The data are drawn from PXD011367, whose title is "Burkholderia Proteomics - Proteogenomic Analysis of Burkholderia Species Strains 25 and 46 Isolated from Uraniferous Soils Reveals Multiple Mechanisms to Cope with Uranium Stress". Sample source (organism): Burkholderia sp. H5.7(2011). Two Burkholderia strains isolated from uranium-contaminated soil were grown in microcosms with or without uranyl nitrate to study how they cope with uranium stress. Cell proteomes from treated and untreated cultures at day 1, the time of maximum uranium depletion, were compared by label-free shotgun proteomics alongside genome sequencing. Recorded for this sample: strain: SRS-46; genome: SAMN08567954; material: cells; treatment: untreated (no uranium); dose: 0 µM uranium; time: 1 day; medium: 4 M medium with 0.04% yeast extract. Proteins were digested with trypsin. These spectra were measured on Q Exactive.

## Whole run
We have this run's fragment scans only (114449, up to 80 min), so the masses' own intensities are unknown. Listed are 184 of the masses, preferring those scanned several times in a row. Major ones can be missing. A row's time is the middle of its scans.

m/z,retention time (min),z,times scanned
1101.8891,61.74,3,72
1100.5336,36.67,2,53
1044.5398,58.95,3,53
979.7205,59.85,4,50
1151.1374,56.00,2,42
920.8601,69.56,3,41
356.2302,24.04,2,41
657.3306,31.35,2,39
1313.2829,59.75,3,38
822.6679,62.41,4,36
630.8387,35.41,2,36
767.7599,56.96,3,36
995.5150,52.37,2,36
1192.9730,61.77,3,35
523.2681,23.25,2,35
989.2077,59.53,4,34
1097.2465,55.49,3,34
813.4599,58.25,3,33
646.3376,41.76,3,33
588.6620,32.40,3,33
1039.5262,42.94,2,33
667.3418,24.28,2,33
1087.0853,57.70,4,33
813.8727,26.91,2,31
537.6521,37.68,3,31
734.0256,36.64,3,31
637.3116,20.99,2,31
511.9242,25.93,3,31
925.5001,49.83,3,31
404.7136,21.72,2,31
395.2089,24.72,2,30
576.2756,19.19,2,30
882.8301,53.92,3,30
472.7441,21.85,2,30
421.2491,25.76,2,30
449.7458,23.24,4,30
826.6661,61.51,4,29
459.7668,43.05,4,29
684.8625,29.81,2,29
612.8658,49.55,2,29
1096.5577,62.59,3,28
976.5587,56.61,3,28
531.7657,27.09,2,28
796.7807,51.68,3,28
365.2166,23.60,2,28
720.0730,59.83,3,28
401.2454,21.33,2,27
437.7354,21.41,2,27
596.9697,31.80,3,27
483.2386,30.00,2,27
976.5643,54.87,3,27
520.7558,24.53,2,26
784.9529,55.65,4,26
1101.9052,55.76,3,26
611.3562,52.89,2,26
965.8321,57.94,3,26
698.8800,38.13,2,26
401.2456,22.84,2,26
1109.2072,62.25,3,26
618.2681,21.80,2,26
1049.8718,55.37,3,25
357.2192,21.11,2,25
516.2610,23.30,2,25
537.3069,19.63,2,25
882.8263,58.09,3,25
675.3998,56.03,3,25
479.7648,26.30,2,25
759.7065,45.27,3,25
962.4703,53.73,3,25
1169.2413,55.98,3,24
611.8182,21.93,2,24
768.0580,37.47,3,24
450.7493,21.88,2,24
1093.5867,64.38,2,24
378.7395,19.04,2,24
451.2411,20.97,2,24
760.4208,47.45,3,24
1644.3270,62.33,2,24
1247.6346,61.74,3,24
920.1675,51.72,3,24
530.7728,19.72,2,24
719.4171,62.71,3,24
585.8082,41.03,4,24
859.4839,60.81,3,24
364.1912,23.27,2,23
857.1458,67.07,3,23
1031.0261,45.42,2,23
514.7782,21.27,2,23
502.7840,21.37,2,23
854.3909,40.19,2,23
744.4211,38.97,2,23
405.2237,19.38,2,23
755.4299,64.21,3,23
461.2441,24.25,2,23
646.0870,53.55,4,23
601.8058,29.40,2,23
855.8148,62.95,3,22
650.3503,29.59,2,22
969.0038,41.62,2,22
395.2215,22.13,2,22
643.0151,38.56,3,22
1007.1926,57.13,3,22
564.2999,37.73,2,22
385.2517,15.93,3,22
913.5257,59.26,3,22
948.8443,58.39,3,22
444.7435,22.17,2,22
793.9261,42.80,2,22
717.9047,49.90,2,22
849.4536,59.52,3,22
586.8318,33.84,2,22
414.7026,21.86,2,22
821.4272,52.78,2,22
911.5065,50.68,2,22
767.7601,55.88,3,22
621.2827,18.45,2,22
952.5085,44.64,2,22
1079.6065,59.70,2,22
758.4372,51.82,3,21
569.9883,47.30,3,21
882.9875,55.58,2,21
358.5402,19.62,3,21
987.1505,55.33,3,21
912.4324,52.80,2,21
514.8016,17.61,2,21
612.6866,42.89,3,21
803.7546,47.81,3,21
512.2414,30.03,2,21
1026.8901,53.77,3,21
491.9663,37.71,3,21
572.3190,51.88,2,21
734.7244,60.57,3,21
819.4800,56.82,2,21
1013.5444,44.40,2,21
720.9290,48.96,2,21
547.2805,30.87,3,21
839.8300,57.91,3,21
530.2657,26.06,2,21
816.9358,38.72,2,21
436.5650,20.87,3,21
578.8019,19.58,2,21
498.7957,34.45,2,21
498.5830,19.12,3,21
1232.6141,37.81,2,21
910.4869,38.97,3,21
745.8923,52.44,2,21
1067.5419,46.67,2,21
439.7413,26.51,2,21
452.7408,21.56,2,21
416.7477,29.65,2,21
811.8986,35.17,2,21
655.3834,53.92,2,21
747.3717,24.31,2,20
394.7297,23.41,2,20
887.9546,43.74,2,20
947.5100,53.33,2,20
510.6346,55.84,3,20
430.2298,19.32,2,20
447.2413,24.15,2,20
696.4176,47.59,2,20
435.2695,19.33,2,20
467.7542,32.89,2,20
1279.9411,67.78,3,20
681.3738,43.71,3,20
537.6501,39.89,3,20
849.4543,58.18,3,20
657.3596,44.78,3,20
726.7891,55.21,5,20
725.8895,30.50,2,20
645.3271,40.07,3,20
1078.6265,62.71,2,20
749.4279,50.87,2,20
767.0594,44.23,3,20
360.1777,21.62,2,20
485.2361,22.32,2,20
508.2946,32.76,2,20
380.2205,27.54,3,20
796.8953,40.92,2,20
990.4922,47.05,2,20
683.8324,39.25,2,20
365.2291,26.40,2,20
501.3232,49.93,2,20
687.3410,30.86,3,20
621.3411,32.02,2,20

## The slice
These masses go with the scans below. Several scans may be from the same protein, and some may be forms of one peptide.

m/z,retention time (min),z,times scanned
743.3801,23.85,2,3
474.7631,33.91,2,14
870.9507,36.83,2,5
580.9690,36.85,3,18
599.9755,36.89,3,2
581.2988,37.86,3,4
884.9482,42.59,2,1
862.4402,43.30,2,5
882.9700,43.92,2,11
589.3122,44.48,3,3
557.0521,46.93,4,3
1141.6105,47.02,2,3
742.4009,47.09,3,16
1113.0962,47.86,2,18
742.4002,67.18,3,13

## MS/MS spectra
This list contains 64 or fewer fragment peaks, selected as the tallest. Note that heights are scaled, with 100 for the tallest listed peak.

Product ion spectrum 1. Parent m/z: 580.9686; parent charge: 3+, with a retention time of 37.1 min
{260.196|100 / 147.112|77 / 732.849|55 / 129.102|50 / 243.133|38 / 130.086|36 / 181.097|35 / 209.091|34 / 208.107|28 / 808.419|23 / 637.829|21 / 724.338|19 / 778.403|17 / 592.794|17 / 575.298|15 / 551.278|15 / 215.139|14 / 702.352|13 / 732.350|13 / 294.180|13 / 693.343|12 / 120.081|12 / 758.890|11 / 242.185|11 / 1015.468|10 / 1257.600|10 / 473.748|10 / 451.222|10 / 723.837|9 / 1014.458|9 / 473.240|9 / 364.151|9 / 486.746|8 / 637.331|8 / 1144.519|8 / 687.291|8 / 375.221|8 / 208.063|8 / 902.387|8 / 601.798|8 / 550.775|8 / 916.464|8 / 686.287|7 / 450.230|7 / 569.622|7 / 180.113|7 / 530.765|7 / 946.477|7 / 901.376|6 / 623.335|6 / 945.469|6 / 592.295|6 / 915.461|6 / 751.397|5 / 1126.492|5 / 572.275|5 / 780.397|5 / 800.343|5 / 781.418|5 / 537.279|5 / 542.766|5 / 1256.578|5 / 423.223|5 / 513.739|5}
Top hit: QPLELTNHGQTFDIK
Probability correct: 99%
From: Small ribosomal subunit protein uS9 (rpsI, A0A081UZZ0, Burkholderia cepacia)
Marked peaks: 147.112 [y1 +K]; 260.196 [y2 +I]; 375.221 [y3 +D]; 623.335 [y5 +TF]; 751.397 [y6 +Q]; 808.419 [y7 +G]; 945.469 [y8 +H]; 473.240 [y8 2+]; 637.331 [y11 2+ +LTN]; 129.102 [y1-H2O]; 130.086 [y1-NH3]; 242.185 [y2-H2O]; 572.275 [y10-NH3 2+]; 693.343 [y12-NH3 2+]; 208.107 [b2-H2O]; 209.091 [b2-NH3]; 450.230 [b4-H2O]; 451.222 [b4-NH3]; 778.403 [b7-H2O]; 915.461 [b8-H2O]; 916.464 [b8-NH3]; 486.746 [b9-H2O 2+]; 550.775 [b10-H2O 2+]; 551.278 [b10-NH3 2+]; 601.798 [b11-NH3 2+]; 732.350 [b13-H2O 2+]; 732.849 [b13-NH3 2+]; 575.298 [precursor-NH3 3+]; 215.139 [int. LT]; 243.133 [int. LE]; 364.151 [int. TFD]; 120.081 [Imm-F]; 946.477 [y8 iso1]

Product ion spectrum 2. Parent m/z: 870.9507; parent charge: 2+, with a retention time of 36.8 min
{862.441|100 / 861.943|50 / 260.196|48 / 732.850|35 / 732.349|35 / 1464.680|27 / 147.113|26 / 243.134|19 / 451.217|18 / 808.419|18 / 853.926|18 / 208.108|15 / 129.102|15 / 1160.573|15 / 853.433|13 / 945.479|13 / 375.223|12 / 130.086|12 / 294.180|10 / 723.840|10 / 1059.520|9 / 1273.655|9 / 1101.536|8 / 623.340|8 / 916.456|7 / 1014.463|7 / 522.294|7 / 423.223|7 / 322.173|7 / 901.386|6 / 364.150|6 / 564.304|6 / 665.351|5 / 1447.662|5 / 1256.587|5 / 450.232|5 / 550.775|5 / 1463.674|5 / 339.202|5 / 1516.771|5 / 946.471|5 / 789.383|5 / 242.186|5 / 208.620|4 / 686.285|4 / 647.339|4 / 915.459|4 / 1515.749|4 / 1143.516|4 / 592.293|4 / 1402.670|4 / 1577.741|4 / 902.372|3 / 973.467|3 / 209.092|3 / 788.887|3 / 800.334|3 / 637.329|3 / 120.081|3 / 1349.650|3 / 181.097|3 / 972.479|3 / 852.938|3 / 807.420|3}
Same neutral mass as scan 1, in a different charge state and at about the same time. Recurring here: that scan's y1, y2, y3, y5, y7, y8 and y11 2+.
Top hit: QPLELTNHGQTFDIK
Probability correct: 99%
From: Small ribosomal subunit protein uS9 (rpsI, A0A081UZZ0, Burkholderia cepacia)
Marked peaks: 147.113 [y1 +K]; 260.196 [y2 +I]; 375.223 [y3 +D]; 522.294 [y4 +F]; 623.340 [y5 +T]; 808.419 [y7 +GQ]; 945.479 [y8 +H]; 1059.520 [y9 +N]; 1160.573 [y10 +T]; 1273.655 [y11 +L]; 637.329 [y11 2+]; 339.202 [b3 +QPL]; 129.102 [y1-H2O]; 130.086 [y1-NH3]; 242.186 [y2-H2O]; 208.108 [b2-H2O]; 209.092 [b2-NH3]; 322.173 [b3-NH3]; 450.232 [b4-H2O]; 451.217 [b4-NH3]; 564.304 [b5-NH3]; 665.351 [b6-NH3]; 915.459 [b8-H2O]; 916.456 [b8-NH3]; 972.479 [b9-H2O]; 973.467 [b9-NH3]; 1101.536 [b10-NH3]; 550.775 [b10-H2O 2+]; 1349.650 [b12-NH3]; 1464.680 [b13-NH3]; 732.349 [b13-H2O 2+]; 788.887 [b14-H2O 2+]; 789.383 [b14-NH3 2+]; 861.943 [precursor-H2O 2+]; 862.441 [precursor-NH3 2+]; 243.134 [int. LE]; 364.150 [int. TFD]; 120.081 [Imm-F]; 732.850 [b13-H2O 2+ iso1]

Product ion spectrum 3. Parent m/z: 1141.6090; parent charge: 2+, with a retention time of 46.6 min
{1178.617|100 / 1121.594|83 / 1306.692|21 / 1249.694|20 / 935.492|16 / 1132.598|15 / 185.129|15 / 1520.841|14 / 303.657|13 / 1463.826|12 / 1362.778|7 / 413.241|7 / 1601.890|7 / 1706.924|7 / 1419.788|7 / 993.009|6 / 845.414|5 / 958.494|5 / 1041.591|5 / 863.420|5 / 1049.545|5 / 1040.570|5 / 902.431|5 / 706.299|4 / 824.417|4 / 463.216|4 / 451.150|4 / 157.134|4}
Top hit: ALIDYD[Carbamidomethyl]ATLKPSLSSAGFVTR
Probability correct: 25%
Competing matches: ALIDYDATLK[Carbamidomethyl]PSLSSAGFVTR (10%)
From: Small ribosomal subunit protein uS9 (rpsI, A0A081UZZ0, Burkholderia cepacia), if the peptide is right
Marked peaks, taking the likeliest candidate: 1121.594 [y11]; 1249.694 [y12 +K]; 1362.778 [y13 +L]; 1463.826 [y14 +T]; 1706.924 [y16 +D[Carbamidomethyl]A]; 935.492 [y17 2+ +Y]; 993.009 [y18 2+ +D]; 1049.545 [y19 2+ +I]; 185.129 [b2 +AL]; 413.241 [b4 +ID]; 902.431 [b8-H2O]; 157.134 [a2]; 1132.598 [precursor-H2O 2+]; 451.150 [int. DYD[Carbamidomethyl]]

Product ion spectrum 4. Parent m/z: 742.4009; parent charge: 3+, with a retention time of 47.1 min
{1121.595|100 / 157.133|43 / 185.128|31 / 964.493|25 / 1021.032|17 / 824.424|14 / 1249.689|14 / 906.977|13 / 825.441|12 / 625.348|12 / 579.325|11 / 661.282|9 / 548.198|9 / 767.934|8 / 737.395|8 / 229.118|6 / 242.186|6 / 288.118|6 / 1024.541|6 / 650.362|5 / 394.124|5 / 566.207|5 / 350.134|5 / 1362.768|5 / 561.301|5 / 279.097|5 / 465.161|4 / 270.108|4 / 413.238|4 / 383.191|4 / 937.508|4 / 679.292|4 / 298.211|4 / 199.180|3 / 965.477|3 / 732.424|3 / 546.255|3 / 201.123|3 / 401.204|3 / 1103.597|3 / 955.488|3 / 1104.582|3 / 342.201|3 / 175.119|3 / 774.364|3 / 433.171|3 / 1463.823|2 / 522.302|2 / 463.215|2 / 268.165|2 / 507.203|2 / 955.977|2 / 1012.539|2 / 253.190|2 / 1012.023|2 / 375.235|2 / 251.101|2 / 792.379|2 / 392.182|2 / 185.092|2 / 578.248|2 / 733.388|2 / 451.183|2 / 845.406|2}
Top hit: ALIDYDATLKPSLSSAGFVTR
Probability correct: 99%
From: Small ribosomal subunit protein uS9 (rpsI, A0A081UZZ0, Burkholderia cepacia)
Marked peaks: 175.119 [y1 +R]; 375.235 [y3 +VT]; 522.302 [y4 +F]; 579.325 [y5 +G]; 650.362 [y6 +A]; 737.395 [y7 +S]; 824.424 [y8 +S]; 937.508 [y9 +L]; 1024.541 [y10 +S]; 1121.595 [y11 +P]; 561.301 [y11 2+]; 1249.689 [y12 +K]; 625.348 [y12 2+]; 1362.768 [y13 +L]; 1463.823 [y14 +T]; 767.934 [y15 2+ +A]; 825.441 [y16 2+ +D]; 906.977 [y17 2+ +Y]; 964.493 [y18 2+ +D]; 1021.032 [y19 2+ +I]; 185.128 [b2 +AL]; 298.211 [b3 +I]; 413.238 [b4 +D]; 955.488 [y18-H2O 2+]; 955.977 [y18-NH3 2+]; 1012.023 [y19-H2O 2+]; 845.406 [b8-H2O]; 157.133 [a2]; 185.092 [int. PS]; 201.123 [int. SL]; 229.118 [int. ID]; 242.186 [int. LK]; 251.101 [int. DY-CO]; 270.108 [int. DAT-H2O]; 279.097 [int. DY]; 288.118 [int. DAT]; 342.201 [int. LID]; 350.134 [int. YDA]; 392.182 [int. IDY]; 394.124 [int. DYD]; 401.204 [int. DATL]; 451.183 [int. YDAT]; 465.161 [int. DYDA]

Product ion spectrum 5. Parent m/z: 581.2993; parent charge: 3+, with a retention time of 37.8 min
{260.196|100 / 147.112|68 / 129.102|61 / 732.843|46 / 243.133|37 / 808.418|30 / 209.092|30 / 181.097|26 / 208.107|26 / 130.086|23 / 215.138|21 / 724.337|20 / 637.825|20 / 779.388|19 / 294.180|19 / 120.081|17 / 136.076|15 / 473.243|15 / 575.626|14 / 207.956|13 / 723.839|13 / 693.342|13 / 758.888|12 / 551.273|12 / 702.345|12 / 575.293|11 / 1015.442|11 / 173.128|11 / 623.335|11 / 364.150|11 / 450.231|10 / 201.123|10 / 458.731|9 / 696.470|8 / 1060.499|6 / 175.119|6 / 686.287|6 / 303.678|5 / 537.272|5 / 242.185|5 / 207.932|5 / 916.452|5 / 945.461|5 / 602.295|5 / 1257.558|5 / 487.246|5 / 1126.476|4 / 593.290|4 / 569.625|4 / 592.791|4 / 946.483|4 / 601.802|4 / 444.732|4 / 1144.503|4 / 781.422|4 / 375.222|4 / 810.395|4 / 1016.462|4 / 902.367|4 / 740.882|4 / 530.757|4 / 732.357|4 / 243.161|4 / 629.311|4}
Compared with scan 2, this peptide measures about 0.99 Da heavier. Recurring here: scan 2's y1, y2, y3, y5, y7 and y8. Moved by the same mass, divided by the ion's charge: scan 2's y9 to 1060.499, y11 2+ to 637.825.
Top hit: QPLELTN[Deamidated]HGQTFDIK
Probability correct: 99%
From: Small ribosomal subunit protein uS9 (rpsI, A0A081UZZ0, Burkholderia cepacia)
Marked peaks: 147.112 [y1 +K]; 260.196 [y2 +I]; 375.222 [y3 +D]; 623.335 [y5 +TF]; 808.418 [y7 +GQ]; 945.461 [y8 +H]; 473.243 [y8 2+]; 1060.499 [y9 +N[Deamidated]]; 530.757 [y9 2+]; 637.825 [y11 2+ +LT]; 702.345 [y12 2+ +E]; 758.888 [y13 2+ +L]; 129.102 [y1-H2O]; 130.086 [y1-NH3]; 242.185 [y2-H2O]; 629.311 [y11-NH3 2+]; 693.342 [y12-H2O 2+]; 208.107 [b2-H2O]; 209.092 [b2-NH3]; 450.231 [b4-H2O]; 779.388 [b7-H2O]; 916.452 [b8-H2O]; 458.731 [b8-H2O 2+]; 487.246 [b9-H2O 2+]; 551.273 [b10-H2O 2+]; 601.802 [b11-H2O 2+]; 602.295 [b11-NH3 2+]; 732.843 [b13-H2O 2+]; 575.293 [precursor-H2O 3+]; 575.626 [precursor-NH3 3+]; 215.138 [int. LT]; 243.133 [int. LE]; 364.150 [int. TFD]; 120.081 [Imm-F]

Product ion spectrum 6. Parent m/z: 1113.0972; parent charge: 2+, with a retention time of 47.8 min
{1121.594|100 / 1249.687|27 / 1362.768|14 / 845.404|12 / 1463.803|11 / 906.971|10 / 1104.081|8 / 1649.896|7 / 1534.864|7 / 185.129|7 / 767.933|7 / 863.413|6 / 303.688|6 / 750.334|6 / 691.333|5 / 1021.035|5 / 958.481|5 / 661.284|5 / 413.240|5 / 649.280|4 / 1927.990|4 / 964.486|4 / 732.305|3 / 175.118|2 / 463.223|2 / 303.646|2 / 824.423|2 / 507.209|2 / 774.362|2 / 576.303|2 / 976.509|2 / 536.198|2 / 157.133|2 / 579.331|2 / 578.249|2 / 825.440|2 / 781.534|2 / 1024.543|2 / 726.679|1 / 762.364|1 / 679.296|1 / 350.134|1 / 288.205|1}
Same neutral mass as scan 4, at another charge. Shared peaks include scan 4's y12, y13, y14, y15 2+, y16 2+, y17 2+, y18 2+ and y19 2+.
Top hit: ALIDYDATLKPSLSSAGFVTR
Probability correct: 99%
From: Small ribosomal subunit protein uS9 (rpsI, A0A081UZZ0, Burkholderia cepacia)
Marked peaks: 175.118 [y1 +R]; 579.331 [y5]; 824.423 [y8 +SSA]; 1024.543 [y10 +SL]; 1121.594 [y11 +P]; 1249.687 [y12 +K]; 1362.768 [y13 +L]; 1463.803 [y14 +T]; 1534.864 [y15 +A]; 767.933 [y15 2+]; 1649.896 [y16 +D]; 825.440 [y16 2+]; 906.971 [y17 2+ +Y]; 1927.990 [y18 +D]; 964.486 [y18 2+]; 1021.035 [y19 2+ +I]; 185.129 [b2 +AL]; 413.240 [b4 +ID]; 576.303 [b5 +Y]; 691.333 [b6 +D]; 762.364 [b7 +A]; 863.413 [b8 +T]; 976.509 [b9 +L]; 845.404 [b8-H2O]; 958.481 [b9-H2O]; 157.133 [a2]; 1104.081 [precursor-H2O 2+]; 350.134 [int. YDA]; 507.209 [int. IDYD]

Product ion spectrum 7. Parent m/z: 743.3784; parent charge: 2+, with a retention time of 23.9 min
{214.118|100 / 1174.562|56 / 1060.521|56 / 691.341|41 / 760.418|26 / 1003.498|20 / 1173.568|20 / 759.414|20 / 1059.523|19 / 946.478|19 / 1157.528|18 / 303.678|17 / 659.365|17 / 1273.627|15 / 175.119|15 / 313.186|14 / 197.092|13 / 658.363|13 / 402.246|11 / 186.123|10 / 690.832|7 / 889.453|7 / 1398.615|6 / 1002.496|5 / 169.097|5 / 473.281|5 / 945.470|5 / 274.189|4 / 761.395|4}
Top hit: VNVNGGGETGQAGAVR
Probability correct: 99%
From: Small ribosomal subunit protein uS9 (rpsI, A0A081UZZ0, Burkholderia cepacia)
Marked peaks: 175.119 [y1 +R]; 274.189 [y2 +V]; 402.246 [y4 +GA]; 473.281 [y5 +A]; 658.363 [y7 +GQ]; 759.414 [y8 +T]; 945.470 [y10 +GE]; 1002.496 [y11 +G]; 1059.523 [y12 +G]; 1173.568 [y13 +N]; 214.118 [b2 +VN]; 313.186 [b3 +V]; 197.092 [b2-NH3]; 186.123 [a2]

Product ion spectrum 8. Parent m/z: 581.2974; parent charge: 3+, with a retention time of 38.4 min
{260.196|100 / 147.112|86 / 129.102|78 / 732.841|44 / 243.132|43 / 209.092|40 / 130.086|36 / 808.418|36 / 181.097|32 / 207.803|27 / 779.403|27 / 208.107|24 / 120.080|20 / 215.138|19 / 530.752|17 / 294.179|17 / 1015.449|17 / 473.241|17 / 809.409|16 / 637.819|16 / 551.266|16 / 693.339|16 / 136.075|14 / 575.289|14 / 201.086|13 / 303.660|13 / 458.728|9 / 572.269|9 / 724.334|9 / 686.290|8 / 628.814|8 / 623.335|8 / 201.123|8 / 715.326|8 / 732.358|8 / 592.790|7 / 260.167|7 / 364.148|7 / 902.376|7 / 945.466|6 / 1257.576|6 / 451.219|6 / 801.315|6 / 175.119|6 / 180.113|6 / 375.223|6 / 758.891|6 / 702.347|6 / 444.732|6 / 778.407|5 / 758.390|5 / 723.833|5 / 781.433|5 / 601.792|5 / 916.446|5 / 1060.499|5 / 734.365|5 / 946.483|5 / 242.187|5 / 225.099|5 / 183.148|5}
The same precursor as scan 5. Recurring here: that scan's y7, y8, y8 2+, y9, y9 2+, y11 2+, y12 2+ and y13 2+.
Top hit: QPLELTN[Deamidated]HGQTFDIK
Probability correct: 98%
From: Small ribosomal subunit protein uS9 (rpsI, A0A081UZZ0, Burkholderia cepacia)
Marked peaks: 147.112 [y1 +K]; 260.196 [y2 +I]; 375.223 [y3 +D]; 623.335 [y5 +TF]; 808.418 [y7 +GQ]; 945.466 [y8 +H]; 473.241 [y8 2+]; 1060.499 [y9 +N[Deamidated]]; 530.752 [y9 2+]; 637.819 [y11 2+ +LT]; 702.347 [y12 2+ +E]; 758.891 [y13 2+ +L]; 129.102 [y1-H2O]; 130.086 [y1-NH3]; 242.187 [y2-H2O]; 303.660 [y5-NH3 2+]; 734.365 [y6-NH3]; 572.269 [y10-H2O 2+]; 628.814 [y11-H2O 2+]; 693.339 [y12-H2O 2+]; 208.107 [b2-H2O]; 209.092 [b2-NH3]; 451.219 [b4-NH3]; 779.403 [b7-H2O]; 916.446 [b8-H2O]; 458.728 [b8-H2O 2+]; 551.266 [b10-H2O 2+]; 601.792 [b11-H2O 2+]; 732.841 [b13-H2O 2+]; 575.289 [precursor-H2O 3+]; 215.138 [int. LT]; 243.132 [int. LE]; 364.148 [int. TFD]; 120.080 [Imm-F]

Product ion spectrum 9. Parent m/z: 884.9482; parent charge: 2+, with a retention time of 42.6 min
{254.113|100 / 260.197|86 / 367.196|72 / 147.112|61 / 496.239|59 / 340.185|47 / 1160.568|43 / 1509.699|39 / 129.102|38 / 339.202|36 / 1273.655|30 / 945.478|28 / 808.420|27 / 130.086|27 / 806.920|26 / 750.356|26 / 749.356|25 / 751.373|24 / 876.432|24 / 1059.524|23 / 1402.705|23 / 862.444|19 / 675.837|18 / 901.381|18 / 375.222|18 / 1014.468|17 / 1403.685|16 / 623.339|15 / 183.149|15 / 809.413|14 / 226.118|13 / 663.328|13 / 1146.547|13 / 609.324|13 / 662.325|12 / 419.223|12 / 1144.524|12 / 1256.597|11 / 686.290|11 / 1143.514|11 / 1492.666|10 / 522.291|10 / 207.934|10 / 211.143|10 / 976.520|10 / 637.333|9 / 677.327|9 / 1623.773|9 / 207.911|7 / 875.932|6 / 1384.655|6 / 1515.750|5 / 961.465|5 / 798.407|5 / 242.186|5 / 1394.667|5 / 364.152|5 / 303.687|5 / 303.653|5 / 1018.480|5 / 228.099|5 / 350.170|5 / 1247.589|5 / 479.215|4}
Relative to scan 2, this peptide measures about 28.00 Da heavier. Shared peaks include scan 2's y4, y5, y7, y8, y9, y10, y11 and y11 2+. Shifted by that mass: that scan's b3 to 367.196.
Top hit: [Formyl]-QPLELTNHGQTFDIK
Probability correct: 90%
From: Small ribosomal subunit protein uS9 (rpsI, A0A081UZZ0, Burkholderia cepacia)
Marked peaks: 147.112 [y1 +K]; 260.197 [y2 +I]; 375.222 [y3 +D]; 522.291 [y4 +F]; 623.339 [y5 +T]; 808.420 [y7 +GQ]; 945.478 [y8 +H]; 1059.524 [y9 +N]; 1160.568 [y10 +T]; 1273.655 [y11 +L]; 637.333 [y11 2+]; 1402.705 [y12 +E]; 806.920 [y14 2+ +PL]; 254.113 [b2 +[Formyl]-QP]; 367.196 [b3 +L]; 496.239 [b4 +E]; 609.324 [b5 +L]; 961.465 [b8 +TNH]; 1146.547 [b10 +GQ]; 1247.589 [b11 +T]; 1394.667 [b12 +F]; 1509.699 [b13 +D]; 129.102 [y1-H2O]; 130.086 [y1-NH3]; 242.186 [y2-H2O]; 798.407 [y14-NH3 2+]; 350.170 [b3-NH3]; 479.215 [b4-NH3]; 1492.666 [b13-NH3]; 226.118 [a2]; 339.202 [a3]; 875.932 [precursor-H2O 2+]; 876.432 [precursor-NH3 2+]; 183.149 [int. PL-CO]; 211.143 [int. PL]; 340.185 [int. PLE]; 364.152 [int. TFD]

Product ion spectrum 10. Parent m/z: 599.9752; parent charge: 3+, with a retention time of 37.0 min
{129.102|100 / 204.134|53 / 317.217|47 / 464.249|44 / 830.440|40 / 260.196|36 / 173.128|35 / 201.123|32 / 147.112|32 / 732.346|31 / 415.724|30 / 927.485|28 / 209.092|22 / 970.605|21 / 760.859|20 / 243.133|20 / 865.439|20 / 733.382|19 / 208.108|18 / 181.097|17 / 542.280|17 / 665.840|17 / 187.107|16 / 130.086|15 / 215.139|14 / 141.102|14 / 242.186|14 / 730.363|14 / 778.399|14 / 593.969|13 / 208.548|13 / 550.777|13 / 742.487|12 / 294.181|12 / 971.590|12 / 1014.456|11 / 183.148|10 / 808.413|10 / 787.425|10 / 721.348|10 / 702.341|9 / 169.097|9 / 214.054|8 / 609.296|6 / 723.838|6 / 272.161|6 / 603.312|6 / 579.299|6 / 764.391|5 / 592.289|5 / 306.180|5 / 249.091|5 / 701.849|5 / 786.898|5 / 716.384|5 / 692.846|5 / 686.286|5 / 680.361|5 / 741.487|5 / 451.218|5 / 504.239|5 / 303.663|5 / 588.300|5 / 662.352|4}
Compared with scan 2, this peptide measures about 57.02 Da heavier. Recurring here: that scan's y1 and y2. Shifted by that mass, divided by the ion's charge: that scan's y5 to 680.361, y7 to 865.439, y11 2+ to 665.840.
Top hit: QPLELTNHGQTFD[Carbamidomethyl]IK
Probability correct: 70%
From: Small ribosomal subunit protein uS9 (rpsI, A0A081UZZ0, Burkholderia cepacia), if the peptide is right
Marked peaks: 147.112 [y1 +K]; 260.196 [y2 +I]; 680.361 [y5 +TFD[Carbamidomethyl]]; 808.413 [y6 +Q]; 865.439 [y7 +G]; 609.296 [y10 2+ +TNH]; 665.840 [y11 2+ +L]; 730.363 [y12 2+ +E]; 786.898 [y13 2+ +L]; 129.102 [y1-H2O]; 130.086 [y1-NH3]; 242.186 [y2-H2O]; 662.352 [y5-H2O]; 721.348 [y12-H2O 2+]; 208.108 [b2-H2O]; 209.092 [b2-NH3]; 451.218 [b4-NH3]; 778.399 [b7-H2O]; 550.777 [b10-H2O 2+]; 760.859 [b13-H2O 2+]; 593.969 [precursor-H2O 3+]

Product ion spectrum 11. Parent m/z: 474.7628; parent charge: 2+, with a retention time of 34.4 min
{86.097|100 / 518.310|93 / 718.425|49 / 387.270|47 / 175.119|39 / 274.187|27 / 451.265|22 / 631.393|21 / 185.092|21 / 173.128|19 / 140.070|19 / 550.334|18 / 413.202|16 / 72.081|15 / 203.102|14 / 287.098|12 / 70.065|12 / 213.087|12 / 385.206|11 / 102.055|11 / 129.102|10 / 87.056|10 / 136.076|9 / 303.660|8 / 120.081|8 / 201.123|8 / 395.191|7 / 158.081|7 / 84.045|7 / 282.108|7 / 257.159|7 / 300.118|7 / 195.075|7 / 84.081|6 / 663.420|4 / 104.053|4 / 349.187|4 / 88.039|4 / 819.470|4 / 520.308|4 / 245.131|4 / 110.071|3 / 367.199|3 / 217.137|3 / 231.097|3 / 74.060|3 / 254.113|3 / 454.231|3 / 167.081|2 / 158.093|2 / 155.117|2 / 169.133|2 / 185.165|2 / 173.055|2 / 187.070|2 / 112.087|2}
Top hit: ETSLMIVR
Probability correct: 99%
From: Small ribosomal subunit protein uS9 (rpsI, A0A081UZZ0, Burkholderia cepacia)
Marked peaks: 175.119 [y1 +R]; 274.187 [y2 +V]; 387.270 [y3 +I]; 518.310 [y4 +M]; 631.393 [y5 +L]; 718.425 [y6 +S]; 819.470 [y7 +T]; 231.097 [b2 +ET]; 158.093 [y1-NH3]; 257.159 [y2-NH3]; 213.087 [b2-H2O]; 300.118 [b3-H2O]; 413.202 [b4-H2O]; 102.055 [a1]; 203.102 [a2]; 173.128 [int. SL-CO]; 201.123 [int. SL]; 217.137 [int. LM-CO]; 245.131 [int. LM]; 72.081 [Imm-V]; 74.060 [Imm-T]; 84.045 [Imm-E-H2O]; 86.097 [Imm-L/I]; 104.053 [Imm-M]; 112.087 [Imm-R-NH3]

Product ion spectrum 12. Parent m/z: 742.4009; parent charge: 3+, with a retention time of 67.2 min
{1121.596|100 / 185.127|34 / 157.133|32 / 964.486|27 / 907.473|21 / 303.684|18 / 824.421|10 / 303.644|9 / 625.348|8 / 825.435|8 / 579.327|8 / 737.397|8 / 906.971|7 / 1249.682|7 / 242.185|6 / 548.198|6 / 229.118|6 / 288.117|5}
Same precursor as scan 4, but 20 min later. Shared peaks include scan 4's y7, y8, y11, y12, y12 2+, y16 2+, y17 2+ and y18 2+.
Top hit: ALIDYDATLKPSLSSAGFVTR
Probability correct: 90%
From: Small ribosomal subunit protein uS9 (rpsI, A0A081UZZ0, Burkholderia cepacia)
Marked peaks: 579.327 [y5]; 737.397 [y7 +SA]; 824.421 [y8 +S]; 1121.596 [y11 +PSL]; 1249.682 [y12 +K]; 625.348 [y12 2+]; 825.435 [y16 2+]; 906.971 [y17 2+ +Y]; 964.486 [y18 2+ +D]; 185.127 [b2 +AL]; 157.133 [a2]; 229.118 [int. ID]; 242.185 [int. LK]; 288.117 [int. DAT]

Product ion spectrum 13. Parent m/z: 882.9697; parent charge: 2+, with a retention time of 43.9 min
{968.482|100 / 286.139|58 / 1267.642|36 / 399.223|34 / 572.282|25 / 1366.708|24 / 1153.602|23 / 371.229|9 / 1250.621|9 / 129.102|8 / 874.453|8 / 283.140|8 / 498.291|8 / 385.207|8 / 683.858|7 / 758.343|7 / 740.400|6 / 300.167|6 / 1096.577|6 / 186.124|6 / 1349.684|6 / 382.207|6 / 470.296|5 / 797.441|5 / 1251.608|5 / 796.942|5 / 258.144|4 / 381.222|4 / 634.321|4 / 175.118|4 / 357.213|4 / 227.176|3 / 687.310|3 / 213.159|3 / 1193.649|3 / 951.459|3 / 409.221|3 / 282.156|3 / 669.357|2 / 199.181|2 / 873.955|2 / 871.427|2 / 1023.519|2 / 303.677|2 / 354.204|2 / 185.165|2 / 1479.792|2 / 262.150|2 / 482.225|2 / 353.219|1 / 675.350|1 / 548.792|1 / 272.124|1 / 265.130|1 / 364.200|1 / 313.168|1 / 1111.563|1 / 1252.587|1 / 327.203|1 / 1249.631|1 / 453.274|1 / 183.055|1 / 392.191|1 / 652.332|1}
Top hit: GDIIVNGKPIADYFSR
Probability correct: 99%
From: Small ribosomal subunit protein uS9 (rpsI, A0A081UZZ0, Burkholderia cepacia)
Marked peaks: 175.118 [y1 +R]; 262.150 [y2 +S]; 409.221 [y3 +F]; 572.282 [y4 +Y]; 687.310 [y5 +D]; 758.343 [y6 +A]; 871.427 [y7 +I]; 968.482 [y8 +P]; 1096.577 [y9 +K]; 548.792 [y9 2+]; 1153.602 [y10 +G]; 1267.642 [y11 +N]; 634.321 [y11 2+]; 1366.708 [y12 +V]; 683.858 [y12 2+]; 1479.792 [y13 +I]; 740.400 [y13 2+]; 796.942 [y14 2+ +I]; 286.139 [b3 +GDI]; 399.223 [b4 +I]; 498.291 [b5 +V]; 669.357 [b7 +NG]; 1193.649 [b12]; 392.191 [y3-NH3]; 951.459 [y8-NH3]; 1249.631 [y11-H2O]; 1250.621 [y11-NH3]; 1349.684 [y12-NH3]; 675.350 [y12-NH3 2+]; 652.332 [b7-NH3]; 258.144 [a3]; 371.229 [a4]; 470.296 [a5]; 873.955 [precursor-H2O 2+]; 874.453 [precursor-NH3 2+]; 185.165 [int. IV-CO]; 186.124 [int. GK]; 199.181 [int. II-CO]; 213.159 [int. IV]; 227.176 [int. II]; 300.167 [int. NGK]; 327.203 [int. IVN]; 797.441 [y14 2+ iso1]

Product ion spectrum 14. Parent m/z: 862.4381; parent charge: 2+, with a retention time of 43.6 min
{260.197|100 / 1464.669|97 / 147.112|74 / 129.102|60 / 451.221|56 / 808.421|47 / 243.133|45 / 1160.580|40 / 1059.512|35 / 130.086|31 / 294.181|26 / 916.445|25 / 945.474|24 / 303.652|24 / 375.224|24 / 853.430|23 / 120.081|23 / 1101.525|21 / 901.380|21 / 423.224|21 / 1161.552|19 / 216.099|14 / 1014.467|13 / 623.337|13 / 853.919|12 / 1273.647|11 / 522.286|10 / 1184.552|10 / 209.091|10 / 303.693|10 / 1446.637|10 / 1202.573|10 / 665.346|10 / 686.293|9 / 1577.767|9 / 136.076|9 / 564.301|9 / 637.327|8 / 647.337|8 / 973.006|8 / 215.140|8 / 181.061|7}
Compared with scan 1, this peptide measures about 17.02 Da lighter. Shared peaks include scan 1's y1, y2, y3, y5, y7, y8 and y11 2+.
Top hit: [Gln->pyro-Glu]-QPLELTNHGQTFDIK
Probability correct: 99%
From: Small ribosomal subunit protein uS9 (rpsI, A0A081UZZ0, Burkholderia cepacia)
Marked peaks: 147.112 [y1 +K]; 260.197 [y2 +I]; 375.224 [y3 +D]; 522.286 [y4 +F]; 623.337 [y5 +T]; 808.421 [y7 +GQ]; 945.474 [y8 +H]; 1059.512 [y9 +N]; 1160.580 [y10 +T]; 1273.647 [y11 +L]; 637.327 [y11 2+]; 209.091 [b2 +[Gln->pyro-Glu]-QP]; 451.221 [b4 +LE]; 564.301 [b5 +L]; 665.346 [b6 +T]; 916.445 [b8 +NH]; 1101.525 [b10 +GQ]; 1202.573 [b11 +T]; 1464.669 [b13 +FD]; 1577.767 [b14 +I]; 129.102 [y1-H2O]; 130.086 [y1-NH3]; 647.337 [b6-H2O]; 1184.552 [b11-H2O]; 1446.637 [b13-H2O]; 294.181 [a3]; 423.224 [a4]; 853.430 [precursor-H2O 2+]; 853.919 [precursor-NH3 2+]; 215.140 [int. LT]; 216.099 [int. TN]; 243.133 [int. LE]; 120.081 [Imm-F]

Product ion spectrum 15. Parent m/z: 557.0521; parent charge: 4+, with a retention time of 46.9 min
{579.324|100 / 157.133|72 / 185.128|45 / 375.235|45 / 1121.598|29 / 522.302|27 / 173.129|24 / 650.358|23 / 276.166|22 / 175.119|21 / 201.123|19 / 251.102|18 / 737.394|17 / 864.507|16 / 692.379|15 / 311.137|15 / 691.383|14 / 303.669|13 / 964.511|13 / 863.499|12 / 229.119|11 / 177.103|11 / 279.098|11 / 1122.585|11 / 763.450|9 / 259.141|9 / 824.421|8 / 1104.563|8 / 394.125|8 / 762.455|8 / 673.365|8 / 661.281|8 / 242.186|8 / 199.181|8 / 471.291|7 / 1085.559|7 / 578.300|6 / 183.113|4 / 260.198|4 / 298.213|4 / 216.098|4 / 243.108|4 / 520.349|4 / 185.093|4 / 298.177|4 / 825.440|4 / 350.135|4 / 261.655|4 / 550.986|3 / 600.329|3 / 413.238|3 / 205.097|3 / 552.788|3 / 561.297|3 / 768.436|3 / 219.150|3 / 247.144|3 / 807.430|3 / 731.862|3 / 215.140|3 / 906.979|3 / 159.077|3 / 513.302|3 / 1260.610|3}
Same neutral mass as scan 6, in a different charge state. Shared peaks include scan 6's b2, b4, y1, y5, y8, y11, y16 2+ and y17 2+.
Top hit: ALIDYDATLKPSLSSAGFVTR
Probability correct: 99%
From: Small ribosomal subunit protein uS9 (rpsI, A0A081UZZ0, Burkholderia cepacia)
Marked peaks: 175.119 [y1 +R]; 276.166 [y2 +T]; 375.235 [y3 +V]; 522.302 [y4 +F]; 261.655 [y4 2+]; 579.324 [y5 +G]; 650.358 [y6 +A]; 737.394 [y7 +S]; 824.421 [y8 +S]; 1121.598 [y11 +PSL]; 561.297 [y11 2+]; 825.440 [y16 2+]; 906.979 [y17 2+ +Y]; 185.128 [b2 +AL]; 298.213 [b3 +I]; 413.238 [b4 +D]; 259.141 [y2-NH3]; 1104.563 [y11-NH3]; 692.379 [b13-H2O 2+]; 157.133 [a2]; 552.788 [precursor-NH3 4+]; 159.077 [int. SA]; 173.129 [int. SL-CO]; 177.103 [int. GF-CO]; 183.113 [int. SL-H2O]; 185.093 [int. PS]; 201.123 [int. SL]; 205.097 [int. GF]; 215.140 [int. TL]; 216.098 [int. SAG]; 219.150 [int. FV-CO]; 229.119 [int. ID]; 242.186 [int. LK]; 247.144 [int. FV]; 251.102 [int. DY-CO]; 279.098 [int. DY]; 298.177 [int. PSL]; 350.135 [int. YDA]; 394.125 [int. DYD]

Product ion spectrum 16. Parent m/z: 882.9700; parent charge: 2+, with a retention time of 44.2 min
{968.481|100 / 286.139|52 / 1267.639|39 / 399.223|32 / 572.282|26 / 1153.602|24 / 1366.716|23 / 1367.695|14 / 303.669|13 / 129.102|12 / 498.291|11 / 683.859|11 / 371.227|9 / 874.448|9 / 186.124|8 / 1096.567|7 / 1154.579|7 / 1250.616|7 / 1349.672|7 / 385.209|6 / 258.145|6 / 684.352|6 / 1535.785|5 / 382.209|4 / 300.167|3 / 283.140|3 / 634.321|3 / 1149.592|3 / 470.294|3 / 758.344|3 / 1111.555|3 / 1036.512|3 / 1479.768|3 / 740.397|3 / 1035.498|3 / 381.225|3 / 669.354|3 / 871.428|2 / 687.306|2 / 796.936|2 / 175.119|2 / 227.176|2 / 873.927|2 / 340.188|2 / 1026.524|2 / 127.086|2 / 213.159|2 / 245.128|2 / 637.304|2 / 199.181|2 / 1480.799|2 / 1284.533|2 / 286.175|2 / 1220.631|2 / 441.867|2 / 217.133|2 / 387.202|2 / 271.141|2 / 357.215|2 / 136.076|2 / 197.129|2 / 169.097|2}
The same precursor as scan 13 and at about the same time. Recurring here: scan 13's y9, y10, y11, y11 2+, y12, y12 2+, y13 2+ and y14 2+.
Top hit: GDIIVNGKPIADYFSR
Probability correct: 99%
From: Small ribosomal subunit protein uS9 (rpsI, A0A081UZZ0, Burkholderia cepacia)
Marked peaks: 175.119 [y1 +R]; 572.282 [y4 +YFS]; 687.306 [y5 +D]; 758.344 [y6 +A]; 871.428 [y7 +I]; 968.481 [y8 +P]; 1096.567 [y9 +K]; 1153.602 [y10 +G]; 1267.639 [y11 +N]; 634.321 [y11 2+]; 1366.716 [y12 +V]; 683.859 [y12 2+]; 740.397 [y13 2+ +I]; 796.936 [y14 2+ +I]; 286.139 [b3 +GDI]; 399.223 [b4 +I]; 498.291 [b5 +V]; 669.354 [b7 +NG]; 1250.616 [y11-NH3]; 1349.672 [y12-NH3]; 258.145 [a3]; 371.227 [a4]; 470.294 [a5]; 874.448 [precursor-NH3 2+]; 186.124 [int. GK]; 199.181 [int. II-CO]; 213.159 [int. IV]; 227.176 [int. II]; 271.141 [int. VNG]; 300.167 [int. NGK]; 136.076 [Imm-Y]

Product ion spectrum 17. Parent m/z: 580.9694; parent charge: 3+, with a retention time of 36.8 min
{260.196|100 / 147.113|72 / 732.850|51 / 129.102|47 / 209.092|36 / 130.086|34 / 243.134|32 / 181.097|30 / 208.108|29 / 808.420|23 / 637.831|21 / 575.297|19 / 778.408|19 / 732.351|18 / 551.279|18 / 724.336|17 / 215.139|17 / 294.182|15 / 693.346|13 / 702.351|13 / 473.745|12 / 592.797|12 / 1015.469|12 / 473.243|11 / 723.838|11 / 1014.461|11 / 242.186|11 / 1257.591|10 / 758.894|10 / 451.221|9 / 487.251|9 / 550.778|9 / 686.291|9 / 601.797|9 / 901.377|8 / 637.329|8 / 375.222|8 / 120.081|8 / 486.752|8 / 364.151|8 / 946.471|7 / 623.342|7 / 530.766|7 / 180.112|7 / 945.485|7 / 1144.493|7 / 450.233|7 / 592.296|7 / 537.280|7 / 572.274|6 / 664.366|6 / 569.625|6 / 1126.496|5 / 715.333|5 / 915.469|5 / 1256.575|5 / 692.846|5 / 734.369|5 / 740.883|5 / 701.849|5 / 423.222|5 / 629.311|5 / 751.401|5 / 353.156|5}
The same neutral mass as scan 2, at another charge and at about the same time. The peaks in common include that scan's y1, y2, y3, y5, y7, y8 and y11 2+.
Top hit: QPLELTNHGQTFDIK
Probability correct: 99%
From: Small ribosomal subunit protein uS9 (rpsI, A0A081UZZ0, Burkholderia cepacia)
Marked peaks: 147.113 [y1 +K]; 260.196 [y2 +I]; 375.222 [y3 +D]; 623.342 [y5 +TF]; 751.401 [y6 +Q]; 808.420 [y7 +G]; 945.485 [y8 +H]; 473.243 [y8 2+]; 637.329 [y11 2+ +LTN]; 701.849 [y12 2+ +E]; 129.102 [y1-H2O]; 130.086 [y1-NH3]; 242.186 [y2-H2O]; 734.369 [y6-NH3]; 572.274 [y10-NH3 2+]; 692.846 [y12-H2O 2+]; 693.346 [y12-NH3 2+]; 208.108 [b2-H2O]; 209.092 [b2-NH3]; 450.233 [b4-H2O]; 451.221 [b4-NH3]; 664.366 [b6-H2O]; 778.408 [b7-H2O]; 915.469 [b8-H2O]; 486.752 [b9-H2O 2+]; 550.778 [b10-H2O 2+]; 551.279 [b10-NH3 2+]; 601.797 [b11-NH3 2+]; 732.351 [b13-H2O 2+]; 732.850 [b13-NH3 2+]; 575.297 [precursor-NH3 3+]; 215.139 [int. LT]; 243.134 [int. LE]; 353.156 [int. TNH]; 364.151 [int. TFD]; 120.081 [Imm-F]; 473.745 [y8 2+ iso1]; 487.251 [b9-H2O 2+ iso1]

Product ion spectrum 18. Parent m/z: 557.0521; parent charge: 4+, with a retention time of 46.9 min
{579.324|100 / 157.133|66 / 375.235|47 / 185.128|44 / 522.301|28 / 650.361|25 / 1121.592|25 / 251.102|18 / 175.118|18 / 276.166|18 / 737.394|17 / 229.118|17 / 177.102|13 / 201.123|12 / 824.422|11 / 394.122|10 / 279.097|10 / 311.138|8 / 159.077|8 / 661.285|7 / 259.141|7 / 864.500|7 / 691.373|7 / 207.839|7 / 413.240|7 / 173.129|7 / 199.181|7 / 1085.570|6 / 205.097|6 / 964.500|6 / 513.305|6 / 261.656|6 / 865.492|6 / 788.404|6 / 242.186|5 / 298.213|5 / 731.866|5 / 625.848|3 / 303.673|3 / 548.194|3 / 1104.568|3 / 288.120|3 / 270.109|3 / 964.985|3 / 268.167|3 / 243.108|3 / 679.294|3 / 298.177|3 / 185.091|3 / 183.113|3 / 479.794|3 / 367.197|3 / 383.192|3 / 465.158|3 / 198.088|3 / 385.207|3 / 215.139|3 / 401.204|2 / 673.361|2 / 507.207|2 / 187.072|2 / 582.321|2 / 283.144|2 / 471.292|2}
Same precursor as scan 15 and at about the same time. The peaks in common include that scan's y3, y4, y4 2+, y5, y6, y7, y8 and y11.
Top hit: ALIDYDATLKPSLSSAGFVTR
Probability correct: 99%
From: Small ribosomal subunit protein uS9 (rpsI, A0A081UZZ0, Burkholderia cepacia)
Marked peaks: 175.118 [y1 +R]; 276.166 [y2 +T]; 375.235 [y3 +V]; 522.301 [y4 +F]; 261.656 [y4 2+]; 579.324 [y5 +G]; 650.361 [y6 +A]; 737.394 [y7 +S]; 824.422 [y8 +S]; 1121.592 [y11 +PSL]; 964.500 [y18 2+]; 185.128 [b2 +AL]; 298.213 [b3 +I]; 413.240 [b4 +D]; 259.141 [y2-NH3]; 1104.568 [y11-NH3]; 157.133 [a2]; 159.077 [int. SA]; 173.129 [int. SL-CO]; 177.102 [int. GF-CO]; 183.113 [int. SL-H2O]; 185.091 [int. PS]; 187.072 [int. DA]; 201.123 [int. SL]; 205.097 [int. GF]; 215.139 [int. TL]; 229.118 [int. ID]; 242.186 [int. LK]; 251.102 [int. DY-CO]; 270.109 [int. DAT-H2O]; 279.097 [int. DY]; 288.120 [int. DAT]; 298.177 [int. PSL]; 385.207 [int. PSLS]; 394.122 [int. DYD]; 401.204 [int. DATL]; 465.158 [int. DYDA]; 507.207 [int. IDYD]

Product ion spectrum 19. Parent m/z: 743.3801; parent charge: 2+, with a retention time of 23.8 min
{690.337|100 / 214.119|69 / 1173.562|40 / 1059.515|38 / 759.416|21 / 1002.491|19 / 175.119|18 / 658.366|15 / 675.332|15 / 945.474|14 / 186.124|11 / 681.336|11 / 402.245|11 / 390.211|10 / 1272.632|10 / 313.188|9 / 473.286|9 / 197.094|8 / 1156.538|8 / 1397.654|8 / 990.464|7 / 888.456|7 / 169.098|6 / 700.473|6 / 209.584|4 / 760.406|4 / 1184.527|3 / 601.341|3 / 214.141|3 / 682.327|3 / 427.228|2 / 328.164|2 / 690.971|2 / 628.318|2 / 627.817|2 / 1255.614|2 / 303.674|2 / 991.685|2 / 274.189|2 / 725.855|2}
Same precursor as scan 7 and at about the same time. Recurring here: scan 7's y4, y5, y7, y8, y10, y11, y12 and y13.
Top hit: VNVNGGGETGQAGAVR
Probability correct: 99%
From: Small ribosomal subunit protein uS9 (rpsI, A0A081UZZ0, Burkholderia cepacia)
Marked peaks: 175.119 [y1 +R]; 274.189 [y2 +V]; 402.245 [y4 +GA]; 473.286 [y5 +A]; 601.341 [y6 +Q]; 658.366 [y7 +G]; 759.416 [y8 +T]; 888.456 [y9 +E]; 945.474 [y10 +G]; 1002.491 [y11 +G]; 1059.515 [y12 +G]; 1173.562 [y13 +N]; 1272.632 [y14 +V]; 214.119 [b2 +VN]; 313.188 [b3 +V]; 427.228 [b4 +N]; 1156.538 [y13-NH3]; 1255.614 [y14-NH3]; 627.817 [y14-H2O 2+]; 197.094 [b2-NH3]; 186.124 [a2]; 328.164 [int. NVN]; 628.318 [y14-H2O 2+ iso1]

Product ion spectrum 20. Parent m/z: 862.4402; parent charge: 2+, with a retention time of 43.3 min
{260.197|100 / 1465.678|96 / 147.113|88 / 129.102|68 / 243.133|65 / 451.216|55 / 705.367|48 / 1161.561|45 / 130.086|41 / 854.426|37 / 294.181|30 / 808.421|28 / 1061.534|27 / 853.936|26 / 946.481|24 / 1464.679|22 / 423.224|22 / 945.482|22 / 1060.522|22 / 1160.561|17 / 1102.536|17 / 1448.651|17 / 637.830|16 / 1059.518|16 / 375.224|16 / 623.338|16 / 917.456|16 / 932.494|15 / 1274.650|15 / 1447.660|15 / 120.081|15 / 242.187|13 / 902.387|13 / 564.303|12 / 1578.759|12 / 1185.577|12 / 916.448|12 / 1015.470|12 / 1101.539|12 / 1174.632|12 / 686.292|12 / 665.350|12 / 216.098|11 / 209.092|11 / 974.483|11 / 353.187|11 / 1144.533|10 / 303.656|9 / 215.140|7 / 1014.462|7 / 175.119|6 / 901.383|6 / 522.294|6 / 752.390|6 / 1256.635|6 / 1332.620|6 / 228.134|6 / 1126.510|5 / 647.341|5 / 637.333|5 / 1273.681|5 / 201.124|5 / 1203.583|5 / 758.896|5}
Same precursor as scan 14 and at about the same time. The peaks in common include that scan's y3, y4, y5, y7, y8, y9, y10 and y11 2+.
Top hit: [Gln->pyro-Glu]-QPLELTNHGQTFDIK
Probability correct: 99%
From: Small ribosomal subunit protein uS9 (rpsI, A0A081UZZ0, Burkholderia cepacia)
Marked peaks: 147.113 [y1 +K]; 260.197 [y2 +I]; 375.224 [y3 +D]; 522.294 [y4 +F]; 623.338 [y5 +T]; 808.421 [y7 +GQ]; 945.482 [y8 +H]; 1059.518 [y9 +N]; 1160.561 [y10 +T]; 637.333 [y11 2+ +L]; 209.092 [b2 +[Gln->pyro-Glu]-QP]; 451.216 [b4 +LE]; 564.303 [b5 +L]; 665.350 [b6 +T]; 916.448 [b8 +NH]; 1101.539 [b10 +GQ]; 1464.679 [b13 +TFD]; 129.102 [y1-H2O]; 130.086 [y1-NH3]; 242.187 [y2-H2O]; 1256.635 [y11-NH3]; 647.341 [b6-H2O]; 1332.620 [b12-NH3]; 1447.660 [b13-NH3]; 294.181 [a3]; 423.224 [a4]; 853.936 [precursor-NH3 2+]; 215.140 [int. LT]; 216.098 [int. TN]; 243.133 [int. LE]; 120.081 [Imm-F]; 946.481 [y8 iso1]; 1060.522 [y9 iso1]; 1061.534 [y9 iso2]; 1448.651 [b13-NH3 iso1]

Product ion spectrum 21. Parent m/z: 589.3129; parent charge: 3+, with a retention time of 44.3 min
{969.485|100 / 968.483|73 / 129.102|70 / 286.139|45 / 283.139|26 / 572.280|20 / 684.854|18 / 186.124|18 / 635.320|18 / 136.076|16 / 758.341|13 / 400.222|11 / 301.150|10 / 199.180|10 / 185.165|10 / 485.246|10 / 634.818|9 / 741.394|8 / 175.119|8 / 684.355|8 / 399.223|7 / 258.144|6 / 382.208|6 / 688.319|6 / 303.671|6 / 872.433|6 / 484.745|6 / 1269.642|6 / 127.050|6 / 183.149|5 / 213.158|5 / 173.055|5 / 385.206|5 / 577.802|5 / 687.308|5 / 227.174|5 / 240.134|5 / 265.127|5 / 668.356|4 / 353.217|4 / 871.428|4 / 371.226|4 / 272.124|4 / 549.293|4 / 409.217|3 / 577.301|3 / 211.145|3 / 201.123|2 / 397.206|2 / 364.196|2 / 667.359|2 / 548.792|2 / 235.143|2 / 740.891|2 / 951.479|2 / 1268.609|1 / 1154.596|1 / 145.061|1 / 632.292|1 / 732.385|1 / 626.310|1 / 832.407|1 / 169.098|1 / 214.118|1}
Relative to scan 16, this peptide measures about 0.99 Da heavier. The peaks in common include that scan's b3, b4, y1, y4, y5, y6, y7 and y8. Shifted by that mass, divided by the ion's charge: that scan's y11 to 1268.609, y11 2+ to 634.818, y12 2+ to 684.355, y13 2+ to 740.891.
Top hit: GDIIVN[Deamidated]GKPIADYFSR
Probability correct: 98%
From: Small ribosomal subunit protein uS9 (rpsI, A0A081UZZ0, Burkholderia cepacia)
Marked peaks: 175.119 [y1 +R]; 409.217 [y3 +FS]; 572.280 [y4 +Y]; 687.308 [y5 +D]; 758.341 [y6 +A]; 871.428 [y7 +I]; 968.483 [y8 +P]; 484.745 [y8 2+]; 548.792 [y9 2+ +K]; 577.301 [y10 2+ +G]; 1268.609 [y11 +N[Deamidated]]; 634.818 [y11 2+]; 684.355 [y12 2+ +V]; 740.891 [y13 2+ +I]; 173.055 [b2 +GD]; 286.139 [b3 +I]; 399.223 [b4 +I]; 626.310 [y11-NH3 2+]; 732.385 [y13-NH3 2+]; 145.061 [a2]; 258.144 [a3]; 371.226 [a4]; 272.124 [int. VN[Deamidated]G]; 301.150 [int. N[Deamidated]GK]; 385.206 [int. IVN[Deamidated]G]; 397.206 [int. PIAD]; 136.076 [Imm-Y]

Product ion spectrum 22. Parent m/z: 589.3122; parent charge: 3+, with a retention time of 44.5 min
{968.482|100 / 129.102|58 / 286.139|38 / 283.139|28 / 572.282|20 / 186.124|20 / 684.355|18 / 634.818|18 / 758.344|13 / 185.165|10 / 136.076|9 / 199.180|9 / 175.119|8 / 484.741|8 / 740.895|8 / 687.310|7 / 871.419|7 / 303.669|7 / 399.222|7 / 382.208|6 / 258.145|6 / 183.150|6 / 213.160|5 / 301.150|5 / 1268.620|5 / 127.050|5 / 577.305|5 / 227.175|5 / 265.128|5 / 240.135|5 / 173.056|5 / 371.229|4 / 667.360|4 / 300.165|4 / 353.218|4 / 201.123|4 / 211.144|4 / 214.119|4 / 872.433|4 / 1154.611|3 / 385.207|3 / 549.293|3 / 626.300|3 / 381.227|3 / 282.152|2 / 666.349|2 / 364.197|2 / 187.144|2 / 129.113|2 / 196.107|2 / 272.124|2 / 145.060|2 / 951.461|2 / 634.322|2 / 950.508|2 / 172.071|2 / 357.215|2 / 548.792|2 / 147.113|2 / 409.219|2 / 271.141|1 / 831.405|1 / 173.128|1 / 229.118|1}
Same precursor as scan 21 and at about the same time. Recurring here: that scan's y8, y8 2+, y9 2+, y10 2+, y11, y11 2+, y12 2+ and y13 2+.
Top hit: GDIIVN[Deamidated]GKPIADYFSR
Probability correct: 99%
From: Small ribosomal subunit protein uS9 (rpsI, A0A081UZZ0, Burkholderia cepacia)
Marked peaks: 175.119 [y1 +R]; 409.219 [y3 +FS]; 572.282 [y4 +Y]; 687.310 [y5 +D]; 758.344 [y6 +A]; 871.419 [y7 +I]; 968.482 [y8 +P]; 484.741 [y8 2+]; 548.792 [y9 2+ +K]; 577.305 [y10 2+ +G]; 1268.620 [y11 +N[Deamidated]]; 634.818 [y11 2+]; 684.355 [y12 2+ +V]; 740.895 [y13 2+ +I]; 173.056 [b2 +GD]; 286.139 [b3 +I]; 399.222 [b4 +I]; 196.107 [y3-H2O 2+]; 951.461 [y8-NH3]; 626.300 [y11-NH3 2+]; 145.060 [a2]; 258.145 [a3]; 371.229 [a4]; 183.150 [int. PI-CO]; 185.165 [int. IV-CO]; 186.124 [int. GK]; 199.180 [int. II-CO]; 201.123 [int. DI-CO]; 211.144 [int. PI]; 213.160 [int. IV]; 227.175 [int. II]; 229.118 [int. DI]; 272.124 [int. VN[Deamidated]G]; 301.150 [int. N[Deamidated]GK]; 385.207 [int. IVN[Deamidated]G]; 129.113 [Imm-R]; 136.076 [Imm-Y]

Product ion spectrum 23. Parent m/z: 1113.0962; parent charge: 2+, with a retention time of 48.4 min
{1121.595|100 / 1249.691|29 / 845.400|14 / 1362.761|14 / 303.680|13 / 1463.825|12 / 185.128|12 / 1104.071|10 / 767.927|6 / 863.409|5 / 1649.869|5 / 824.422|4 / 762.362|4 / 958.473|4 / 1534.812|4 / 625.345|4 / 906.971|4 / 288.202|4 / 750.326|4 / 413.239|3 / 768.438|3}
The same neutral mass as scan 15, in a different charge state. Recurring here: scan 15's b2, b4, y8, y11 and y17 2+.
Top hit: ALIDYDATLKPSLSSAGFVTR
Probability correct: 90%
From: Small ribosomal subunit protein uS9 (rpsI, A0A081UZZ0, Burkholderia cepacia)
Marked peaks: 824.422 [y8]; 1121.595 [y11 +PSL]; 1249.691 [y12 +K]; 625.345 [y12 2+]; 1362.761 [y13 +L]; 1463.825 [y14 +T]; 767.927 [y15 2+ +A]; 1649.869 [y16 +D]; 906.971 [y17 2+ +Y]; 185.128 [b2 +AL]; 413.239 [b4 +ID]; 762.362 [b7 +YDA]; 863.409 [b8 +T]; 845.400 [b8-H2O]; 958.473 [b9-H2O]; 1104.071 [precursor-H2O 2+]

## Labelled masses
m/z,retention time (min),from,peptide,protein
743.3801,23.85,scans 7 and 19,VNVNGGGETGQAGAVR,rpsI
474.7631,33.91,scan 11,ETSLMIVR,rpsI
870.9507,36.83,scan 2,QPLELTNHGQTFDIK,rpsI
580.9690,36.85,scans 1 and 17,QPLELTNHGQTFDIK,rpsI
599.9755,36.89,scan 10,QPLELTNHGQTFD[Carbamidomethyl]IK (uncertain),"rpsI, if the peptide is right"
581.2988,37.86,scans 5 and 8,QPLELTN[Deamidated]HGQTFDIK,rpsI
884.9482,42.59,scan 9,[Formyl]-QPLELTNHGQTFDIK,rpsI
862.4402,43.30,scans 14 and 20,[Gln->pyro-Glu]-QPLELTNHGQTFDIK,rpsI
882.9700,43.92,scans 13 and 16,GDIIVNGKPIADYFSR,rpsI
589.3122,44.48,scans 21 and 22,GDIIVN[Deamidated]GKPIADYFSR,rpsI
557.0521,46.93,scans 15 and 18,ALIDYDATLKPSLSSAGFVTR,rpsI
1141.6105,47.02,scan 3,ALIDYD[Carbamidomethyl]ATLKPSLSSAGFVTR (only a guess),"rpsI, if the peptide is right"
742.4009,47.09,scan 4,ALIDYDATLKPSLSSAGFVTR,rpsI
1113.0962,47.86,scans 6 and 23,ALIDYDATLKPSLSSAGFVTR,rpsI
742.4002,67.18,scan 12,ALIDYDATLKPSLSSAGFVTR,rpsI

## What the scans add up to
- Scans 1, 2, 4, 5, 6, 7, 8, 9, 11, 12, 13, 14, 15, 16, 17, 18, 19, 20, 21, 22 and 23: 5 peptides of Small ribosomal subunit protein uS9 (rpsI, A0A081UZZ0, Burkholderia cepacia). These scans cover residues 26-80 and 86-106 of its 130 residues. Scans 3 and 10 may belong here too.